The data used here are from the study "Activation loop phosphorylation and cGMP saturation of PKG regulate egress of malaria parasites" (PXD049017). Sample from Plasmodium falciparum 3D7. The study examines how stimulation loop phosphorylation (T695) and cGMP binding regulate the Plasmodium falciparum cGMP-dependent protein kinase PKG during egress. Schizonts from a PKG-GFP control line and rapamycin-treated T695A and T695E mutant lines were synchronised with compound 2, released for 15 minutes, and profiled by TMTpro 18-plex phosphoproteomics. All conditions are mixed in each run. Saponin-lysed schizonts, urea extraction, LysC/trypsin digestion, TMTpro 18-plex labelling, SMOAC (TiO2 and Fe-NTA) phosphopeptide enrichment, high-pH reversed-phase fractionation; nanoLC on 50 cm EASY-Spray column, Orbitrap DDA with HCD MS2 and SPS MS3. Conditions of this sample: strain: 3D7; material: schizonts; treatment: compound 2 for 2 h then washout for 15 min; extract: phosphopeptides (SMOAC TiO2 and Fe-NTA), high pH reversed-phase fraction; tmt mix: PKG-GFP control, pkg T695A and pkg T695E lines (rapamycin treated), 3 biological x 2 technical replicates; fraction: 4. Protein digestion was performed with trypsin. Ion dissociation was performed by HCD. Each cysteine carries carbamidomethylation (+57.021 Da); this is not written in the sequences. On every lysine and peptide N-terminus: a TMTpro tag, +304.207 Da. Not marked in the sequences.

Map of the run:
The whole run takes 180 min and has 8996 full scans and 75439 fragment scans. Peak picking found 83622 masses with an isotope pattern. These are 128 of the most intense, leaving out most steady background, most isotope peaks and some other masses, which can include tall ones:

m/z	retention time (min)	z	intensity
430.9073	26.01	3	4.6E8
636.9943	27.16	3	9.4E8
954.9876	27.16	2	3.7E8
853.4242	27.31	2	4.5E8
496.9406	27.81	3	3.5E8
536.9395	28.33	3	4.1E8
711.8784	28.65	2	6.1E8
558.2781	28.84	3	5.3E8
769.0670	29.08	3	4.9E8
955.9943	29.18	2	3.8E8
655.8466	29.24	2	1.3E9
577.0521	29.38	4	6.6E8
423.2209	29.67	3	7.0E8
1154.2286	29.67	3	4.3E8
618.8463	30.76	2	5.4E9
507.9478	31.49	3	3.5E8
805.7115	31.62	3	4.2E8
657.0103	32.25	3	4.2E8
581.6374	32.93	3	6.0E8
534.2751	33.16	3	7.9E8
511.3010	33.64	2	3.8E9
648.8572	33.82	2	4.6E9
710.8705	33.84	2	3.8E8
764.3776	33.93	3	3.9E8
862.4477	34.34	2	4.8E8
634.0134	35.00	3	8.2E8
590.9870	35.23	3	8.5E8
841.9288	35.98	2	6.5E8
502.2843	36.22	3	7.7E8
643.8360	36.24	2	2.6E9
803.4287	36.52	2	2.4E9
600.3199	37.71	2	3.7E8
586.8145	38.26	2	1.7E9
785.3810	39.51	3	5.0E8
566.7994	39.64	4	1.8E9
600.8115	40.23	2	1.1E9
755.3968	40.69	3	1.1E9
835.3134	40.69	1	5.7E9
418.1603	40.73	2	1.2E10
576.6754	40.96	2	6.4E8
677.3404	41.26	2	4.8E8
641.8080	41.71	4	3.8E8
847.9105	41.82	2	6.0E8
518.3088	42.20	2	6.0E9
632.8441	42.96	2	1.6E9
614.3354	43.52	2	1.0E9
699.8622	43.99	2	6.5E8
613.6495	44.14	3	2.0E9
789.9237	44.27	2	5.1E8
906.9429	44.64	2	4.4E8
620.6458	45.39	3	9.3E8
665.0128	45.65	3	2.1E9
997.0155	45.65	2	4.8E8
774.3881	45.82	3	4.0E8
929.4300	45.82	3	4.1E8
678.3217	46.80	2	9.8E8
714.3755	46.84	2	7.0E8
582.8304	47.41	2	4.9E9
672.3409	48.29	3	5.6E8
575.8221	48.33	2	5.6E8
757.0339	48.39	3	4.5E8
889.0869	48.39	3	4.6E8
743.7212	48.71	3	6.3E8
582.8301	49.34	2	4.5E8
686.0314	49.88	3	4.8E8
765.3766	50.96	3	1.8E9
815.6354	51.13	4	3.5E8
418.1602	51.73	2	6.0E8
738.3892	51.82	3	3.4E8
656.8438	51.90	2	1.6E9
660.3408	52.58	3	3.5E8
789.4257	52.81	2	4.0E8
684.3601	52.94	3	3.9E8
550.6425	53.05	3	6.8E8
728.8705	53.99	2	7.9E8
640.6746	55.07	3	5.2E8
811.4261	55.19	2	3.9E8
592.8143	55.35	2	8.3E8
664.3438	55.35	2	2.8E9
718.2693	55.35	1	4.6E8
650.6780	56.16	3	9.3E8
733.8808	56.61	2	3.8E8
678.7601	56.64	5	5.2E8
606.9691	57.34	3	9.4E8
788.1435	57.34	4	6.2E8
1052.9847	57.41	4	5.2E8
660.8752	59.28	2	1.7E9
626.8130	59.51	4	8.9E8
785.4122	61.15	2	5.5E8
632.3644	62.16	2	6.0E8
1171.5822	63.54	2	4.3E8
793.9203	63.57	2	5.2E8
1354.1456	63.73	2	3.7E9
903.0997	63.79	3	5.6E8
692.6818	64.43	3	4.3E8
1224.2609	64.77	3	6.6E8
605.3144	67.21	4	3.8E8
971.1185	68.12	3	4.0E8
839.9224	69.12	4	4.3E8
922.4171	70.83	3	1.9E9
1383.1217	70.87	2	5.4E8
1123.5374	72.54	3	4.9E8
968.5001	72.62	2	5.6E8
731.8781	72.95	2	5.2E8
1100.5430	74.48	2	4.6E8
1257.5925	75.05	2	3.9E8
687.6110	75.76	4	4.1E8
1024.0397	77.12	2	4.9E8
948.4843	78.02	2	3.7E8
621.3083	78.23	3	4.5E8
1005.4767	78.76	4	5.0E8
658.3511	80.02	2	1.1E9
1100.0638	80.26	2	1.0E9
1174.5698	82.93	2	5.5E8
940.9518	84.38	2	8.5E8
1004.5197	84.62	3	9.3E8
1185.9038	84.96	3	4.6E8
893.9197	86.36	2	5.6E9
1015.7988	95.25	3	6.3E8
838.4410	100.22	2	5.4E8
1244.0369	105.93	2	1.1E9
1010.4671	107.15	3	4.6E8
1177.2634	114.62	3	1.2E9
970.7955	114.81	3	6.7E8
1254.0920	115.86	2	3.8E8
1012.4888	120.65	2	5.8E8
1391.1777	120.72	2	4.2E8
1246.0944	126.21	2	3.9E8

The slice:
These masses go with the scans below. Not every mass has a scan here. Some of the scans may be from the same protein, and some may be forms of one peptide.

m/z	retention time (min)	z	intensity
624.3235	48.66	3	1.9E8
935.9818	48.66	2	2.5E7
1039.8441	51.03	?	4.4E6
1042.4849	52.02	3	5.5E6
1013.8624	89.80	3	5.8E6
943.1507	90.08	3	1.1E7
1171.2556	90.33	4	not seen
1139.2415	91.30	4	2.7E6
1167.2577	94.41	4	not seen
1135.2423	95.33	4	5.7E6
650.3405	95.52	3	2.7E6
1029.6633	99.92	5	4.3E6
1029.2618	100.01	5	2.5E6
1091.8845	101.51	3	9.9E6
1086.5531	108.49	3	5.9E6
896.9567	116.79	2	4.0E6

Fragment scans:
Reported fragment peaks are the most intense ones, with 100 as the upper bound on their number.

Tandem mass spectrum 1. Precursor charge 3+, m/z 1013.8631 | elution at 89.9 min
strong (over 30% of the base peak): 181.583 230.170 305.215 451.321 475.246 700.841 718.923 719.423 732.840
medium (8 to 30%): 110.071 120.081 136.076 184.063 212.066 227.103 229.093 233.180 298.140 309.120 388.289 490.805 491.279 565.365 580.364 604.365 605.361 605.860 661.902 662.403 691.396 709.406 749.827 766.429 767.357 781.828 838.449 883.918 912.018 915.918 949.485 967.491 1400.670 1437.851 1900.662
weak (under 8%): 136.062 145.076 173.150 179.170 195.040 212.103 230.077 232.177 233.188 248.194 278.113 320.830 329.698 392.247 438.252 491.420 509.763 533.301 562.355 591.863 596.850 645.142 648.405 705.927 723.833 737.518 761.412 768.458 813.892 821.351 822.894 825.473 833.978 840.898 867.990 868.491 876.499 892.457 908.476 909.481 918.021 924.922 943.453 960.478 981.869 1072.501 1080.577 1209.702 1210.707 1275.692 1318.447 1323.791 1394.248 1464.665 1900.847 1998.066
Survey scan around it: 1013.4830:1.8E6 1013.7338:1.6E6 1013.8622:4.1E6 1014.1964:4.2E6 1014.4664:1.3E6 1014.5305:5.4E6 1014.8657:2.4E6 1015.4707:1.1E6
Match: KNETQLNVES(+79.97)QLEEEEK (0.99)
Matched peaks:
305.22,tag ion
451.32,y1
475.25,y5-H2O^2
490.81,b3^2
562.36,y2-H2O
580.36,y2
596.85,b5-NH3^2
605.36,b5^2
605.86,b5^2 iso1
661.90,b6^2
662.40,b6^2 iso1
691.40,y3-H2O
709.41,y3
718.92,b7^2
719.42,b7^2 iso1
737.52,b1
768.46,b8^2
838.45,y4
949.49,y5-H2O
967.49,y5
1080.58,y6
1209.70,b5
1210.71,b5 iso1

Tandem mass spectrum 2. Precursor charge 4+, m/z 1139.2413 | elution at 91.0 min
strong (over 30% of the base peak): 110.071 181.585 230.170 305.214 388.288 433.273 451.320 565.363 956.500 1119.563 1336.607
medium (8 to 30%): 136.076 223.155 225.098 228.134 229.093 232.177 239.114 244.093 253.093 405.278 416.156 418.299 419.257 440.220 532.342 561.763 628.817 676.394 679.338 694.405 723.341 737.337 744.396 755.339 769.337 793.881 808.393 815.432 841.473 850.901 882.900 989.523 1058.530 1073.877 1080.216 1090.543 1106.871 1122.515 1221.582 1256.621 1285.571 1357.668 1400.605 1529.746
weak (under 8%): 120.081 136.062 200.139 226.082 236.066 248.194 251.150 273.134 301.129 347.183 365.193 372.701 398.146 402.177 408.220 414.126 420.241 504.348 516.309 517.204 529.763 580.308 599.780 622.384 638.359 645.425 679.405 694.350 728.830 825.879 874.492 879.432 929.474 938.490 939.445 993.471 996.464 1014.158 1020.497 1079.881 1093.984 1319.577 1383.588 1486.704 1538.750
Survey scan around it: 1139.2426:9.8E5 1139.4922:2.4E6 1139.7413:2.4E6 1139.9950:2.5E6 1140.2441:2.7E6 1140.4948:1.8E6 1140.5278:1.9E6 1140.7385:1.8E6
Match: QM(+15.99)NNANEYDHININYDS(+79.97)NDECLETHYDFENK (0.90); else QM(+15.99)NNANEYDHININY(+79.97)DSNDECLETHYDFENK (0.10)
The site of the modification is ambiguous.
Matched peaks (first sequence):
110.07,H immonium
120.08,F immonium
136.08,Y immonium
200.14,int. IN-CO
223.16,int. HI-CO
225.10,int. DH-CO
226.08,int. NE-H2O
228.13,int. IN
229.09,int. NN
239.11,int. TH
244.09,int. NE
251.15,int. HI
253.09,int. DH
273.13,int. HY-CO
301.13,int. HY
305.21,tag ion
365.19,int. HIN
402.18,int. THY
405.28,a1
416.16,int. YDH
433.27,b1
451.32,y1
516.31,b2-CH4SO
517.20,int. THYD
565.36,y2
580.31,b2
628.82,y7^2
676.39,y3-H2O
679.34,y8^2
694.35,b3
694.41,y3
744.40,b4-CH4SO
769.34,b10^2
808.39,b4
815.43,b5-CH4SO
825.88,b11^2
841.47,y4
879.43,b5
882.90,b12^2
929.47,b6-CH4SO
938.49,y5-H2O
939.45,b13^2
956.50,y5
993.47,b6
996.46,b14^2
1093.98,y15-H3PO4^2
1119.56,y6
1122.52,b7
1221.58,b8-CH4SO
1256.62,y7
1285.57,b8
1336.61,b9-CH4SO
1357.67,y8
1383.59,b9-NH3
1400.61,b9
1486.70,y9

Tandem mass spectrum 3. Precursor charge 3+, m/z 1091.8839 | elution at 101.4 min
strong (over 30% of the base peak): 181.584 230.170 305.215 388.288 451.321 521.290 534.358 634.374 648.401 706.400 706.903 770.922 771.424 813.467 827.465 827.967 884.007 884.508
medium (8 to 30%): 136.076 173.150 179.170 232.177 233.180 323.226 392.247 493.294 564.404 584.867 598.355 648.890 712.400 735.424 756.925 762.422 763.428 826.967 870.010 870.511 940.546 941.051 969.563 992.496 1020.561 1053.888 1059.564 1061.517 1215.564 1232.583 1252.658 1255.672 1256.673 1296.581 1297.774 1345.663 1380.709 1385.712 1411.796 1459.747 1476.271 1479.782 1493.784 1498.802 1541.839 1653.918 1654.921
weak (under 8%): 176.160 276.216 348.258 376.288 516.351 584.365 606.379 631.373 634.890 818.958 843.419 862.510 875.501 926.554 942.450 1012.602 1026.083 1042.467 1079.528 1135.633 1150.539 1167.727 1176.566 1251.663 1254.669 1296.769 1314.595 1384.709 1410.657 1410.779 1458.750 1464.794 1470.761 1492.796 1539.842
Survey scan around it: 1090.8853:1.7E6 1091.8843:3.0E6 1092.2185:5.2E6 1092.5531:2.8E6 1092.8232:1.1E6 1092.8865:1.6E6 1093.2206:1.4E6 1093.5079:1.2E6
Match: SELTKEDEILLGNS(+79.97)NDDNM(+15.99)K (0.99)
Matched peaks:
305.22,tag ion
392.25,b1
451.32,y1
493.29,a2
521.29,b2
534.36,y2-CH4SO
584.37,b5^2
584.87,b5^2 iso1
598.36,y2
606.38,a3
634.37,b3
648.40,y3-CH4SO
648.89,b6^2
706.40,b7^2
706.90,b7^2 iso1
712.40,y3
735.42,b4
763.43,y4-CH4SO
770.92,b8^2
771.42,b8^2 iso1
818.96,b9-NH3^2
827.47,b9^2
827.97,b9^2 iso1
875.50,b10-NH3^2
884.01,b10^2
940.55,b11^2
941.05,b11^2 iso1
942.45,y5
992.50,y6-CH4SO
1026.08,b13^2
1167.73,b5
1296.58,y9-H3PO4
1296.77,b6
1297.77,b6 iso1
1411.80,b7
1653.92,b9
1654.92,b9 iso1

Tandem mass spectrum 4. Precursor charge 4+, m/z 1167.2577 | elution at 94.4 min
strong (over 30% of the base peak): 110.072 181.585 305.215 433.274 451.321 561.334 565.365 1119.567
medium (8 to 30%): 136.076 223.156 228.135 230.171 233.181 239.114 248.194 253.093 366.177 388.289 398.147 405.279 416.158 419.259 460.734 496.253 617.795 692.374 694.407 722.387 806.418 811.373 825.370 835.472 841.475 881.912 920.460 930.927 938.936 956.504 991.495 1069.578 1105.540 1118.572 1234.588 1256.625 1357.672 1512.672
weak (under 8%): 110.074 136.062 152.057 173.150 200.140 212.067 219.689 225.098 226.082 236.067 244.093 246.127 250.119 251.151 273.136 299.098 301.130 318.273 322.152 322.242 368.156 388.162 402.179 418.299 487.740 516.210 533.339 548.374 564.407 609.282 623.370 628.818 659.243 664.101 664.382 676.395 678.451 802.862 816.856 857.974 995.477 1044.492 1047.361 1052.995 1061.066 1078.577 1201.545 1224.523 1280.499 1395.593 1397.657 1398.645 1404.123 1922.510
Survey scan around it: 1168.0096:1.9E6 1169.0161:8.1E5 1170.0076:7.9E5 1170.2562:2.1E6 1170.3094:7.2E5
Compared with scan 2, this peptide measures about 112.07 Da heavier. Recurring here: that scan's y2, y3, y4, y5, y6, y7, y7^2 and y8. Moved by the same mass: scan 2's b2 to 692.37 (b3 here), b3 to 806.42 (b4 here), b4 to 920.46 (b5 here), b5 to 991.50 (b6 here), b6 to 1105.54 (b7 here).
Match: QQMNNANEYDHININYDS(+79.97)NDECLETHYDFENK (0.75); else QQMNNANEYDHININY(+79.97)DSNDECLETHYDFENK (0.20)
The site of the modification is ambiguous.
Matched peaks (first sequence):
110.07,H immonium
136.08,Y immonium
200.14,int. IN-CO
223.16,int. HI-CO
225.10,int. DH-CO
226.08,int. NE-H2O
228.14,int. IN
239.11,int. TH
244.09,int. NE
251.15,int. HI
253.09,int. DH
273.14,int. HY-CO
301.13,int. HY
305.22,tag ion
366.18,int. DHI
368.16,int. ETH
402.18,int. THY
405.28,a1
416.16,int. YDH
433.27,b1
451.32,y1
533.34,a2
561.33,b2
565.37,y2
628.82,y7^2
664.38,a3
676.40,y3-H2O
692.37,b3
694.41,y3
806.42,b4
816.86,b11-NH3^2
825.37,b11^2
841.48,y4
881.91,b12^2
920.46,b5
938.94,b13^2
956.50,y5
991.50,b6
995.48,b14^2
1105.54,b7
1119.57,y6
1234.59,b8
1256.63,y7
1357.67,y8
1395.59,y19^2
1397.66,b9
1512.67,b10

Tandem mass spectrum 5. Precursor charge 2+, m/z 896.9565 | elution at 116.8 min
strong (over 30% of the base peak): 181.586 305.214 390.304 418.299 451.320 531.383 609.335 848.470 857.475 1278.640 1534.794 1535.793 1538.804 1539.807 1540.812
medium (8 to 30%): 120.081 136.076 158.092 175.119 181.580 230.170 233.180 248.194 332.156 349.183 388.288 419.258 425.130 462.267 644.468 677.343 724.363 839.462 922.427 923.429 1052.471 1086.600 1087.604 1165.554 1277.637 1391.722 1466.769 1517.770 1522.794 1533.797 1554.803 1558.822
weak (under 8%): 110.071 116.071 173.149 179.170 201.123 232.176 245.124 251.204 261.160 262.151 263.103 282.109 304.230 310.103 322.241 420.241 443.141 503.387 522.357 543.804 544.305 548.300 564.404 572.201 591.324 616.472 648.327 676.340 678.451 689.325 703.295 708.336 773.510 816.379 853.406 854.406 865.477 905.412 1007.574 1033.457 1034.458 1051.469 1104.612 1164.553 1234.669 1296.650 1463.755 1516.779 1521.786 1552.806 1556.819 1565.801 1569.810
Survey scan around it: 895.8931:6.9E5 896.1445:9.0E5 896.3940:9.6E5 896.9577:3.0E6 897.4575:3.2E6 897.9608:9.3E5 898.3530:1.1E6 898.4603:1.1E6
Match: ILIES(+79.97)EDFISSR (0.99)
Matched peaks:
120.08,F immonium
158.09,y1-NH3
175.12,y1
245.12,y2-NH3
262.15,y2
305.21,tag ion
332.16,y3-NH3
349.18,y3
390.30,a1
418.30,b1
462.27,y4
503.39,a2
531.38,b2
591.32,y5-H2O
609.34,y5
616.47,a3
644.47,b3
724.36,y6
773.51,b4
853.41,y7
922.43,y8-H3PO4
1051.47,y9-H3PO4
1086.60,b7-H3PO4
1164.55,y10-H3PO4
1277.64,y11-H3PO4

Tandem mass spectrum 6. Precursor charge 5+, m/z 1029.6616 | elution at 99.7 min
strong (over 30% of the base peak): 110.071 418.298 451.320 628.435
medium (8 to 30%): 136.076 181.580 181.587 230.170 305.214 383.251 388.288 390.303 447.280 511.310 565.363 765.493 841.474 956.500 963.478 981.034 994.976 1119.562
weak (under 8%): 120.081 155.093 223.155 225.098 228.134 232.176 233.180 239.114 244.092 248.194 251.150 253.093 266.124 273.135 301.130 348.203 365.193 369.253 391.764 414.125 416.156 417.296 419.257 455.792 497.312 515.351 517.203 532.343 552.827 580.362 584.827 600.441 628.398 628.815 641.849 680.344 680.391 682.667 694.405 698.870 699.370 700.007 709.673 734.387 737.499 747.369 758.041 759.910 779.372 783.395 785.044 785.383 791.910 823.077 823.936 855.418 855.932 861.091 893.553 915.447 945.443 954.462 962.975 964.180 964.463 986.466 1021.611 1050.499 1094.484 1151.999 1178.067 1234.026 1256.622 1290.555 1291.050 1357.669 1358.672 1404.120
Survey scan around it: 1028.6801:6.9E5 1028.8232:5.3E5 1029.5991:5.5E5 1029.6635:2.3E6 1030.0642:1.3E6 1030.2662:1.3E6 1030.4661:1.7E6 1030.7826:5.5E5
Match: IPLHQQM(+15.99)NNANEYDHININYDS(+79.97)N(+0.98)DECLETHYDFENK selected as M+1 (0.30); else IPLHQQM(+15.99)NNANEYDHININYDS(+79.97)NDECLETHYDFENK selected as M+2 (0.25); else IPLHQQM(+15.99)NNANEYDHININY(+79.97)DSNDECLETHYDFENK selected as M+2 (0.20); else IPLHQQM(+15.99)NNANEYDHININ(+0.98)YDS(+79.97)NDECLETHYDFENK selected as M+1 (0.05); else none of these (0.20)
Matched peaks (first sequence):
110.07,H immonium
120.08,F immonium
136.08,Y immonium
223.16,int. LH-CO
225.10,int. DH-CO
228.13,int. IN
239.11,int. TH
244.09,int. NE
251.15,int. LH
253.09,int. DH
266.12,int. HQ
273.14,int. HY-CO
301.13,int. HY
305.21,tag ion
348.20,int. PLH
365.19,int. HIN
383.25,b4^2
390.30,a1
416.16,int. YDH
418.30,b1
447.28,b5^2
451.32,y1
511.31,b6^2
515.35,b2
517.20,int. THYD
565.36,y2
584.83,b7^2
600.44,a3
628.44,b3
628.82,y7^2
641.85,b8^2
694.41,y3
698.87,b9^2
699.37,b9^2 iso1
734.39,b10^2
737.50,a4
765.49,b4
785.04,b17^3
785.38,b17^3 iso1
841.47,y4
855.93,b12^2
893.55,b5
956.50,y5
986.47,b14-NH3^2
994.98,b14^2
1021.61,b6
1094.48,y15-H3PO4^2
1119.56,y6
1152.00,y16-H3PO4^2
1256.62,y7
1357.67,y8
1358.67,y8 iso1

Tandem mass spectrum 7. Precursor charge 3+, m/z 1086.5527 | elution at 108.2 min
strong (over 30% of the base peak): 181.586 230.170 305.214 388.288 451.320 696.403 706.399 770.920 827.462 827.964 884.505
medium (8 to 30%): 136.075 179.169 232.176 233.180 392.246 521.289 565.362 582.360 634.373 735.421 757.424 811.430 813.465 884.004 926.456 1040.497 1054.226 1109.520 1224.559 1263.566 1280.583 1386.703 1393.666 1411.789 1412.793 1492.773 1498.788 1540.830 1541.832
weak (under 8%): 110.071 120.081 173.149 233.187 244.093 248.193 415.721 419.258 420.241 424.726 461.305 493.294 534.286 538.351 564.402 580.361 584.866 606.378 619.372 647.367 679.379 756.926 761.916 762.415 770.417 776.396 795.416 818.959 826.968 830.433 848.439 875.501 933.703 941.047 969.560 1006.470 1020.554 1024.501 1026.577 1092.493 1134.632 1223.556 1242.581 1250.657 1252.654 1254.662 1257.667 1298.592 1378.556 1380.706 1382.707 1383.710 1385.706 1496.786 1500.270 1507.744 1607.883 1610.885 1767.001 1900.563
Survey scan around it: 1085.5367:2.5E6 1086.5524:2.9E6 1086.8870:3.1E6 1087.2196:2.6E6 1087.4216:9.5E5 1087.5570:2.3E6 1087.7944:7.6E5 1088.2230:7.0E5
Against scan 3, this peptide measures about 15.99 Da lighter. Recurring here: scan 3's b3, b4, b7, b7^2, b8^2, b9^2, b10^2 and y1. Moved by the same mass: that scan's y2 to 582.36, y3 to 696.40, y5 to 926.46.
Match: SELTKEDEILLGNS(+79.97)NDDNMK (0.99)
Matched peaks:
305.21,tag ion
392.25,b1
451.32,y1
493.29,a2
521.29,b2
582.36,y2
606.38,a3
634.37,b3
679.38,y3-NH3
696.40,y3
706.40,b7^2
735.42,b4
761.92,b8-H2O^2
762.42,b8-H2O^2 iso1
770.92,b8^2
811.43,y4
827.46,b9^2
827.96,b9^2 iso1
884.00,b10^2
884.51,b10^2 iso1
926.46,y5
1040.50,y6
1109.52,y7-H3PO4
1223.56,y8-H3PO4
1280.58,y9-H3PO4
1378.56,y9
1393.67,y10-H3PO4
1411.79,b7
1412.79,b7 iso1
1540.83,b8
1541.83,b8 iso1
1767.00,b10

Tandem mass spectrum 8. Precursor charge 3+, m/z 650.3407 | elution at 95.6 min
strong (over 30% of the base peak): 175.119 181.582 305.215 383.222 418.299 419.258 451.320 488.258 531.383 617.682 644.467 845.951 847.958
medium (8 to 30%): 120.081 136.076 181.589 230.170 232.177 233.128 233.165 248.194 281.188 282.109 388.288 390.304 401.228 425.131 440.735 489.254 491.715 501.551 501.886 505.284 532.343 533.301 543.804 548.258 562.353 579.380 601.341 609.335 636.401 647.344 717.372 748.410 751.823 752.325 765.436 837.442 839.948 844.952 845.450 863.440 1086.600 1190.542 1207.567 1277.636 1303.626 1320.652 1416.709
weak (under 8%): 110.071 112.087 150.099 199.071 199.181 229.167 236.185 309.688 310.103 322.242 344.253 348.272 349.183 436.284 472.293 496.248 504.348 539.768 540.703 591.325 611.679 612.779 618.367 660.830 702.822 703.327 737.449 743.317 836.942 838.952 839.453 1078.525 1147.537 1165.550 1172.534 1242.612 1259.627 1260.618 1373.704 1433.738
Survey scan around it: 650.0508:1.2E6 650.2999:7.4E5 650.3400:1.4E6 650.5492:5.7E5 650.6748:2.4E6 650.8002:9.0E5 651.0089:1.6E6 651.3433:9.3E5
Compared with scan 5, the neutral mass is about 156.10 Da heavier. Shared peaks include scan 5's b1, b2, b3 and y1. Moved by the same mass: scan 5's y3 to 505.28 (y4 here), y4 to 618.37 (y5 here), y5 to 765.44 (y6 here).
Match: ILIES(+79.97)EDFISSRR (0.99)
Matched peaks:
112.09,R-NH3 immonium
120.08,F immonium
175.12,y1
305.22,tag ion
309.69,y5^2
383.22,y6^2
390.30,a1
401.23,y3-NH3
418.30,b1
440.74,y7^2
488.26,y4-NH3
496.25,y8-H2O^2
505.28,y4
531.38,b2
539.77,y9-H3PO4^2
601.34,y5-NH3
617.68,precursor-H3PO4^3
618.37,y5
644.47,b3
660.83,y11-H3PO4^2
717.37,y12-H3PO4^2
748.41,y6-NH3
765.44,y6
863.44,y7-NH3
1078.53,y9-H3PO4
1086.60,b7-H3PO4
1207.57,y10-H3PO4
1320.65,y11-H3PO4
1433.74,y12-H3PO4

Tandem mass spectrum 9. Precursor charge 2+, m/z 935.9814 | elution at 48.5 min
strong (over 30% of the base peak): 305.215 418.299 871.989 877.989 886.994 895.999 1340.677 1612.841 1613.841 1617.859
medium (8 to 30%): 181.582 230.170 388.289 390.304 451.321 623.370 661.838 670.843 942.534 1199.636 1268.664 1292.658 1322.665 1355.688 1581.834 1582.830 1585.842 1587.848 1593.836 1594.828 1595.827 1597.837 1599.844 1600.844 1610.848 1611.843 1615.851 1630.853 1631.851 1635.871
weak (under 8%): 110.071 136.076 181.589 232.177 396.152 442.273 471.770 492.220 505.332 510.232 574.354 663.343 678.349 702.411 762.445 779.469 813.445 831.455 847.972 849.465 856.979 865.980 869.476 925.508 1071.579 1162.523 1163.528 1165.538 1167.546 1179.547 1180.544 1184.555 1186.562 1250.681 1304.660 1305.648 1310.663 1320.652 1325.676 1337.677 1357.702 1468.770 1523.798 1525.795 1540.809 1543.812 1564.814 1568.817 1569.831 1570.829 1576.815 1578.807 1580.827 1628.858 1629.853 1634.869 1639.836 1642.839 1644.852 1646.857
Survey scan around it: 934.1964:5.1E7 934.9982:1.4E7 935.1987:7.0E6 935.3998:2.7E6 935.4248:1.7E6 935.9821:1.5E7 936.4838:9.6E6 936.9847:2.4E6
Match: ISS(+79.97)QEYRGDK (0.99)
Matched peaks:
136.08,Y immonium
305.22,tag ion
390.30,a1
418.30,b1
451.32,y1
471.77,y5^2
492.22,int. YRGD
505.33,b2
574.35,b3-H3PO4
623.37,y3
661.84,b9-H3PO4^2
678.35,y9-H3PO4^2
702.41,b4-H3PO4
762.45,y4-NH3
779.47,y4
831.46,b5-H3PO4
886.99,precursor-H3PO4^2
925.51,y5-NH3
942.53,y5
1071.58,y6
1199.64,y7
1268.66,y8-H3PO4
1322.67,b9-H3PO4
1355.69,y9-H3PO4

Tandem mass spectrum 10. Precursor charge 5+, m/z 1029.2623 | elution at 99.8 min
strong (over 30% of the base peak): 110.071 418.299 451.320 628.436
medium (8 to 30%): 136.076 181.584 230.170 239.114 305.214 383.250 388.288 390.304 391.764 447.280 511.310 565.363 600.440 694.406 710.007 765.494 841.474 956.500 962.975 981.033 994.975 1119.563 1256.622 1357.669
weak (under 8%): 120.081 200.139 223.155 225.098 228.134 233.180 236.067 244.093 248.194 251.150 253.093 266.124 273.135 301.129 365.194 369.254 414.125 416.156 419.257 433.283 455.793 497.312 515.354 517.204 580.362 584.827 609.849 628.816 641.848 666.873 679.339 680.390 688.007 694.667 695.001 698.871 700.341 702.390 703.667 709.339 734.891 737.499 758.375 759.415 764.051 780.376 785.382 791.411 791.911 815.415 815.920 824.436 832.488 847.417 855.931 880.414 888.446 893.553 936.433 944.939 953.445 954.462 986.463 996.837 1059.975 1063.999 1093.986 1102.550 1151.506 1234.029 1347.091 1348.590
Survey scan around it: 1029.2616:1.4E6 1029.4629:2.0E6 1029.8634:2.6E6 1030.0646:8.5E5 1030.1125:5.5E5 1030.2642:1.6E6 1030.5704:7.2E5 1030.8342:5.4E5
Relative to scan 2, the neutral mass is about 588.34 Da heavier. Shared peaks include that scan's y3, y4, y5, y6, y7, y7^2, y8 and y8^2.
Match: IPLHQQM(+15.99)NNANEYDHININYDS(+79.97)NDECLETHYDFENK (0.85); else IPLHQQM(+15.99)NNANEYDHININY(+79.97)DSNDECLETHYDFENK (0.10)
The site of the modification is ambiguous.
Matched peaks (first sequence):
110.07,H immonium
120.08,F immonium
136.08,Y immonium
200.14,int. IN-CO
223.16,int. LH-CO
225.10,int. DH-CO
228.13,int. IN
239.11,int. TH
244.09,int. NE
251.15,int. LH
253.09,int. DH
266.12,int. HQ
273.14,int. HY-CO
301.13,int. HY
305.21,tag ion
365.19,int. HIN
383.25,b4^2
390.30,a1
416.16,int. YDH
418.30,b1
447.28,b5^2
451.32,y1
511.31,b6^2
515.35,b2
517.20,int. THYD
565.36,y2
584.83,b7^2
600.44,a3
628.44,b3
628.82,y7^2
641.85,b8^2
679.34,y8^2
694.41,y3
698.87,b9^2
709.34,b15^3
737.50,a4
765.49,b4
791.41,b11^2
841.47,y4
847.42,b12-NH3^2
855.93,b12^2
880.41,y11^2
893.55,b5
936.43,y12-NH3^2
944.94,y12^2
956.50,y5
986.46,b14-NH3^2
994.98,b14^2
1093.99,y15-H3PO4^2
1119.56,y6
1151.51,y16-H3PO4^2
1256.62,y7
1357.67,y8

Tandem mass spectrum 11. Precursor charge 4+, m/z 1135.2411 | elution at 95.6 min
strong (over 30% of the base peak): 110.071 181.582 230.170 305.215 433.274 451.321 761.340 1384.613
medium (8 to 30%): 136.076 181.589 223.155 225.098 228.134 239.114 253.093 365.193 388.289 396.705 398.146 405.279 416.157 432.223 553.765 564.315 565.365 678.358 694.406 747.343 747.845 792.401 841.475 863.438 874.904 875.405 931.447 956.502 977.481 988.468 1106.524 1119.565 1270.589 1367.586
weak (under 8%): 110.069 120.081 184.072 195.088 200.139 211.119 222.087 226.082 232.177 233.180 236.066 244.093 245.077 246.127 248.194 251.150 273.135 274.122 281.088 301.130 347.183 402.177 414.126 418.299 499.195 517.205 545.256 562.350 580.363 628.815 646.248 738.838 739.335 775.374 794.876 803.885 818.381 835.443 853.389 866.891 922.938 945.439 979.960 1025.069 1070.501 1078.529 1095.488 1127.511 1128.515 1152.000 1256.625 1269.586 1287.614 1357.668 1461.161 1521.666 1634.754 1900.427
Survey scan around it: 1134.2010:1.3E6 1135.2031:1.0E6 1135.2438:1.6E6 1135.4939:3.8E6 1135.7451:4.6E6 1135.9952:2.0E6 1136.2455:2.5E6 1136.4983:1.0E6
Relative to scan 2, this peptide measures about 16.00 Da lighter. The peaks in common include scan 2's y2, y3, y4, y5, y6, y7, y7^2 and y8. Shifted by that mass: that scan's b2 to 564.32, b3 to 678.36, b4 to 792.40, b5 to 863.44, b6 to 977.48.
Match: QMNNANEYDHININYDS(+79.97)NDECLETHYDFENK (0.75); else QMNNANEYDHININY(+79.97)DSNDECLETHYDFENK (0.20)
The site of the modification is ambiguous.
Matched peaks (first sequence):
110.07,H immonium
120.08,F immonium
136.08,Y immonium
200.14,int. IN-CO
211.12,int. TH-CO
223.16,int. HI-CO
225.10,int. DH-CO
226.08,int. NE-H2O
228.13,int. IN
239.11,int. TH
244.09,int. NE
245.08,int. DE
246.13,int. CL-CO
251.15,int. HI
253.09,int. DH
273.14,int. HY-CO
274.12,int. CL
301.13,int. HY
305.22,tag ion
365.19,int. HIN
402.18,int. THY
405.28,a1
416.16,int. YDH
433.27,b1
451.32,y1
517.21,int. THYD
564.32,b2
565.37,y2
628.82,y7^2
678.36,b3
694.41,y3
761.34,b10^2
775.37,b4-NH3
792.40,b4
835.44,a5
841.48,y4
863.44,b5
874.90,b12^2
875.41,b12^2 iso1
922.94,b13-NH3^2
931.45,b13^2
956.50,y5
977.48,b6
979.96,b14-NH3^2
988.47,b14^2
1078.53,a7
1106.52,b7
1119.57,y6
1127.51,b16^2
1256.63,y7
1269.59,b8
1270.59,b8 iso1
1357.67,y8
1367.59,b9-NH3
1384.61,b9
1521.67,b10
1634.75,b11

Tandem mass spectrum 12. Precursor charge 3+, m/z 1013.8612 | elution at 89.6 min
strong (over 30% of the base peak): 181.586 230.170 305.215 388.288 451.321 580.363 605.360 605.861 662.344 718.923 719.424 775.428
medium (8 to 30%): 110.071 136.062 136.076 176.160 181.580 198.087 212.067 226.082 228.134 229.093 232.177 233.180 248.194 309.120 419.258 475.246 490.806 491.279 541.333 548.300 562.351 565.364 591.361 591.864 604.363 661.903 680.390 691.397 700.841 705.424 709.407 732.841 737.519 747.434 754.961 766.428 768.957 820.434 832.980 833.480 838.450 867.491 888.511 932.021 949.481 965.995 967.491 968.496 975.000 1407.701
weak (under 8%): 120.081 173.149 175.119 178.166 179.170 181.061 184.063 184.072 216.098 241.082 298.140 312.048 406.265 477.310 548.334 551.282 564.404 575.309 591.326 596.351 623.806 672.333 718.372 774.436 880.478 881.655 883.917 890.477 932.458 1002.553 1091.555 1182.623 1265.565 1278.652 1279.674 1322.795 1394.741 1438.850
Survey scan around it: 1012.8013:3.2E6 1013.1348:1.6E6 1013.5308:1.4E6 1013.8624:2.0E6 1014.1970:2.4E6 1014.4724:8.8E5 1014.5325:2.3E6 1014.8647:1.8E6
The same precursor as scan 1 and at about the same time. Recurring here: scan 1's b5^2, b6^2, b7^2, y1, y2, y3, y4 and y5.
Match: KNETQLNVES(+79.97)QLEEEEK (0.99)
Matched peaks:
305.22,tag ion
451.32,y1
475.25,y5-H2O^2
490.81,b3^2
541.33,b4^2
562.35,y2-H2O
580.36,y2
596.35,b5-H2O^2
605.36,b5^2
605.86,b5^2 iso1
661.90,b6^2
691.40,y3-H2O
709.41,y3
718.92,b7^2
737.52,b1
820.43,y4-H2O
832.98,b9^2
833.48,b9^2 iso1
838.45,y4
867.49,b10-H3PO4^2
949.48,y5-H2O
967.49,y5
968.50,y5 iso1
1322.80,b6

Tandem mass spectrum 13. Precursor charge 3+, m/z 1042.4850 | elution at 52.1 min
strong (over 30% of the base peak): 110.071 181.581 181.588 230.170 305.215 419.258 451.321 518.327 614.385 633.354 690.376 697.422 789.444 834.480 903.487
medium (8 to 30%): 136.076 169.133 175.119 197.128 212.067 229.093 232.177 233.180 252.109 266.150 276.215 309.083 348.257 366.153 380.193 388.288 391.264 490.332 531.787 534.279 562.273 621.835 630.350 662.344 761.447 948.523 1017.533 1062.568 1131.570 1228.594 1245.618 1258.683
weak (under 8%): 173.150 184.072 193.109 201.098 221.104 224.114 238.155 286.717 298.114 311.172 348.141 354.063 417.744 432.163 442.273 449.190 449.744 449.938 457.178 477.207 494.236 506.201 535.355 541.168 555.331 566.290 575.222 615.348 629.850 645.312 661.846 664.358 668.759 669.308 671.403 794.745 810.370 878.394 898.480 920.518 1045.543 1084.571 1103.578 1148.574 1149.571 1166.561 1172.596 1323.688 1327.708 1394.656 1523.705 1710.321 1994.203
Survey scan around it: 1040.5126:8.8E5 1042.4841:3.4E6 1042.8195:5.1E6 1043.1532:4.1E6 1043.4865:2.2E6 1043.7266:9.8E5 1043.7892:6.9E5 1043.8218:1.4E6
Match: NVDGVNNNNYNNS(+79.97)PVNNHM(+15.99)YK (0.95); else NVDGVNNNNY(+79.97)NNSPVNNHM(+15.99)YK (0.05)
The site of the modification is ambiguous.
Matched peaks (first sequence):
110.07,H immonium
136.08,Y immonium
169.13,int. PV-CO
197.13,int. PV
201.10,int. NN-CO
224.11,int. NH-CO
229.09,int. NN
252.11,int. NH
305.22,tag ion
311.17,int. PVN
366.15,int. NNH
391.26,a1
417.74,y4-CH4SO^2
419.26,b1
449.74,y4^2
451.32,y1
457.18,int. NNNN
490.33,a2
506.20,int. NNNY
518.33,b2
562.27,int. PVNNH
614.39,y2
615.35,b3-H2O
629.85,y8-CH4SO^2
633.35,b3
661.85,y8^2
662.34,y8^2 iso1
690.38,b4
697.42,y3-CH4SO
761.45,a5
789.44,b5
834.48,y4-CH4SO
898.48,y4
903.49,b6
948.52,y5-CH4SO
1017.53,b7
1062.57,y6-CH4SO
1103.58,a8
1131.57,b8
1228.59,b9-NH3
1245.62,b9
1258.68,y8-CH4SO

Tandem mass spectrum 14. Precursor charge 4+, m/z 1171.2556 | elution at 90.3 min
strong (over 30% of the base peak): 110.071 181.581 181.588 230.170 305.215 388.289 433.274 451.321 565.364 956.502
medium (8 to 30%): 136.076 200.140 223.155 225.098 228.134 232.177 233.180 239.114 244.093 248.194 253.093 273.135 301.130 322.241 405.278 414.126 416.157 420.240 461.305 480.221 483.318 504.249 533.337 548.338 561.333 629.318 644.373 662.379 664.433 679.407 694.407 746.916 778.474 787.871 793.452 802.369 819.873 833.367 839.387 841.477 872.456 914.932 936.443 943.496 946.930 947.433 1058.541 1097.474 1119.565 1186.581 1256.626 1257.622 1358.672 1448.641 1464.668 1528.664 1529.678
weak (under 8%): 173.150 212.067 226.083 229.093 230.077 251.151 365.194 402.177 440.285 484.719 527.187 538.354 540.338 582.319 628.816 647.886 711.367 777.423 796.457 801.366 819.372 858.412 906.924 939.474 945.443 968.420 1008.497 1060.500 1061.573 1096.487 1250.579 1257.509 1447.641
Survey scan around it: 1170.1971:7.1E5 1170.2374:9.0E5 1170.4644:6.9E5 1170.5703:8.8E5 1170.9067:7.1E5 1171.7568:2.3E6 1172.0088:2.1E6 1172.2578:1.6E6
Match: QQM(+15.99)NNANEYDHININY(+79.97)DSNDECLETHYDFENK (0.50); else QQM(+15.99)NNANEYDHININYDS(+79.97)NDECLETHYDFENK (0.25); else QQM(+15.99)NNANEYDHININYDSNDECLET(+79.97)HYDFENK (0.15)
The site of the modification is ambiguous.
Matched peaks (first sequence):
110.07,H immonium
136.08,Y immonium
305.22,tag ion
365.19,int. HIN
402.18,int. THY
405.28,a1
416.16,int. YDH
433.27,b1
451.32,y1
480.22,int. DHIN
533.34,a2
548.34,y2-NH3
561.33,b2
565.36,y2
628.82,y7^2
629.32,y7^2 iso1
644.37,b3-CH4SO
694.41,y3
833.37,b11^2
841.48,y4
872.46,b5-CH4SO
939.47,y5-NH3
943.50,b6-CH4SO
946.93,b13^2
947.43,b13^2 iso1
956.50,y5
1060.50,b15^2
1119.57,y6
1186.58,b8-CH4SO
1250.58,b8
1256.63,y7
1257.62,y7 iso1
1464.67,b10-CH4SO
1528.66,b10
1529.68,b10 iso1

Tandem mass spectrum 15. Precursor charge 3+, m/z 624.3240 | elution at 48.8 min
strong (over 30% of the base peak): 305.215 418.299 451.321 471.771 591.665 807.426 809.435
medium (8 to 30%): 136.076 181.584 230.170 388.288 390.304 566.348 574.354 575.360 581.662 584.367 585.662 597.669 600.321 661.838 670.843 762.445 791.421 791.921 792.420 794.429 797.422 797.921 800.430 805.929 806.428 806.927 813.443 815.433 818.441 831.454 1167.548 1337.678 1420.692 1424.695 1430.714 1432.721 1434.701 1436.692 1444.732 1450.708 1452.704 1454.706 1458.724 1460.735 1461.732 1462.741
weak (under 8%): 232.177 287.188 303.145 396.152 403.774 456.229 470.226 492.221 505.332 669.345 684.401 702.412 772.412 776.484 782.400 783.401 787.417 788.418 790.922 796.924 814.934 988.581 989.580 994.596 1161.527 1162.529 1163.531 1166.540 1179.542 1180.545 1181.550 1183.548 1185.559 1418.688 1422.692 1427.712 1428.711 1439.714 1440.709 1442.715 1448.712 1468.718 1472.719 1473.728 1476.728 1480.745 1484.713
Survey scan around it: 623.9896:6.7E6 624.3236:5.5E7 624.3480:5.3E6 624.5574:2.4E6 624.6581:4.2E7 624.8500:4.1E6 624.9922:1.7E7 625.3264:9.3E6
The same neutral mass as scan 9, at another charge and at about the same time. Shared peaks include that scan's b1, b2, y1 and y5^2.
Match: ISS(+79.97)QEYRGDK (0.98)
Matched peaks:
136.08,Y immonium
305.22,tag ion
390.30,a1
418.30,b1
451.32,y1
471.77,y5^2
492.22,int. YRGD
505.33,b2
566.35,y2
574.35,b3-H3PO4
591.67,precursor-H3PO4^3
600.32,y7^2
661.84,b9-H3PO4^2
702.41,b4-H3PO4
762.45,y4-NH3
831.45,b5-H3PO4

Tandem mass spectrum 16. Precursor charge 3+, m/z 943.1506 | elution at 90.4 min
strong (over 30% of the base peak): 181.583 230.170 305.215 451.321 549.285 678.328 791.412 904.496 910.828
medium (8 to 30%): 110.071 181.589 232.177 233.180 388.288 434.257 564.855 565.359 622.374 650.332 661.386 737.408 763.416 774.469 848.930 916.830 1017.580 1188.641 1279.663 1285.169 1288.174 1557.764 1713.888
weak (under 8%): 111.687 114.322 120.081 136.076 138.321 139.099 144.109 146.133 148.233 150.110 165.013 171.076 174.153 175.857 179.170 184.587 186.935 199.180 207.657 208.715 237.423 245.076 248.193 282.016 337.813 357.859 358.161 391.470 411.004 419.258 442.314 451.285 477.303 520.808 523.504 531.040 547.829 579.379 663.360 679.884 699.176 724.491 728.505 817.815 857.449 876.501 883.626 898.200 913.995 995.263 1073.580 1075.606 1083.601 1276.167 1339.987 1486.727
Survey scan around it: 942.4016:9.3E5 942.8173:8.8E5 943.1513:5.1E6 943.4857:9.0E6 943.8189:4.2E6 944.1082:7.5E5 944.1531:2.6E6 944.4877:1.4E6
Match: EDEILLGNS(+79.97)NDDNMKK (0.99)
Matched peaks:
305.22,tag ion
358.16,int. DEI
434.26,b1
442.31,y2^2
451.32,y1
549.29,b2
564.86,y4^2
565.36,y4^2 iso1
622.37,y5^2
650.33,a3
678.33,b3
679.88,y6^2
763.42,a4
791.41,b4
876.50,a5
883.63,y2
904.50,b5
1017.58,b6
1188.64,b8
1486.73,b11-H3PO4

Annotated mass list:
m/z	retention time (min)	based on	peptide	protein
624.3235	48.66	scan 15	ISS(+79.97)QEYRGDK	Uncharacterized protein (C0H4L6)
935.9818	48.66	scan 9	ISS(+79.97)QEYRGDK	Uncharacterized protein (C0H4L6)
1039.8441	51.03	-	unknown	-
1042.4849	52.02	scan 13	NVDGVNNNNYNNS(+79.97)PVNNHM(+15.99)YK (site uncertain)	Uncharacterized protein (C0H4L6)
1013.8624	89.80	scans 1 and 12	KNETQLNVES(+79.97)QLEEEEK	Uncharacterized protein (C0H4L6)
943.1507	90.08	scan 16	EDEILLGNS(+79.97)NDDNMKK	Uncharacterized protein (C0H4L6)
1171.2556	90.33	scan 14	QQM(+15.99)NNANEYDHININY(+79.97)DSNDECLETHYDFENK (site uncertain)	SNARE associated Golgi protein, putative (Q8ID52)
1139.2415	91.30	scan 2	QM(+15.99)NNANEYDHININYDS(+79.97)NDECLETHYDFENK (site uncertain)	SNARE associated Golgi protein, putative (Q8ID52)
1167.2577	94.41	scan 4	QQMNNANEYDHININYDS(+79.97)NDECLETHYDFENK (site uncertain)	SNARE associated Golgi protein, putative (Q8ID52)
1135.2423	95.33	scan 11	QMNNANEYDHININYDS(+79.97)NDECLETHYDFENK (site uncertain)	SNARE associated Golgi protein, putative (Q8ID52)
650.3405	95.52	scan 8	ILIES(+79.97)EDFISSRR	SNARE associated Golgi protein, putative (Q8ID52)
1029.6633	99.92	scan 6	IPLHQQM(+15.99)NNANEYDHININYDS(+79.97)N(+0.98)DECLETHYDFENK selected as M+1 (only a guess)	SNARE associated Golgi protein, putative (Q8ID52), if the peptide is right
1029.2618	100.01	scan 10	IPLHQQM(+15.99)NNANEYDHININYDS(+79.97)NDECLETHYDFENK (site uncertain)	SNARE associated Golgi protein, putative (Q8ID52)
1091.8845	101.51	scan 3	SELTKEDEILLGNS(+79.97)NDDNM(+15.99)K	Uncharacterized protein (C0H4L6)
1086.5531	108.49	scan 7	SELTKEDEILLGNS(+79.97)NDDNMK	Uncharacterized protein (C0H4L6)
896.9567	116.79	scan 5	ILIES(+79.97)EDFISSR	SNARE associated Golgi protein, putative (Q8ID52)

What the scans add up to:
- Scans 1, 3, 7, 9, 12, 13, 15 and 16: 5 peptides of Uncharacterized protein (PF3D7_0706500, C0H4L6). These scans cover residues 94-110, 128-148, 195-204 and 343-363 of its 1706 residues.
- Scans 2, 4, 5, 8, 10, 11 and 14: 5 peptides of SNARE associated Golgi protein, putative (PF3D7_1365700, Q8ID52). These scans cover residues 97-132 and 143-155 of its 408 residues. Scan 6 may belong here too.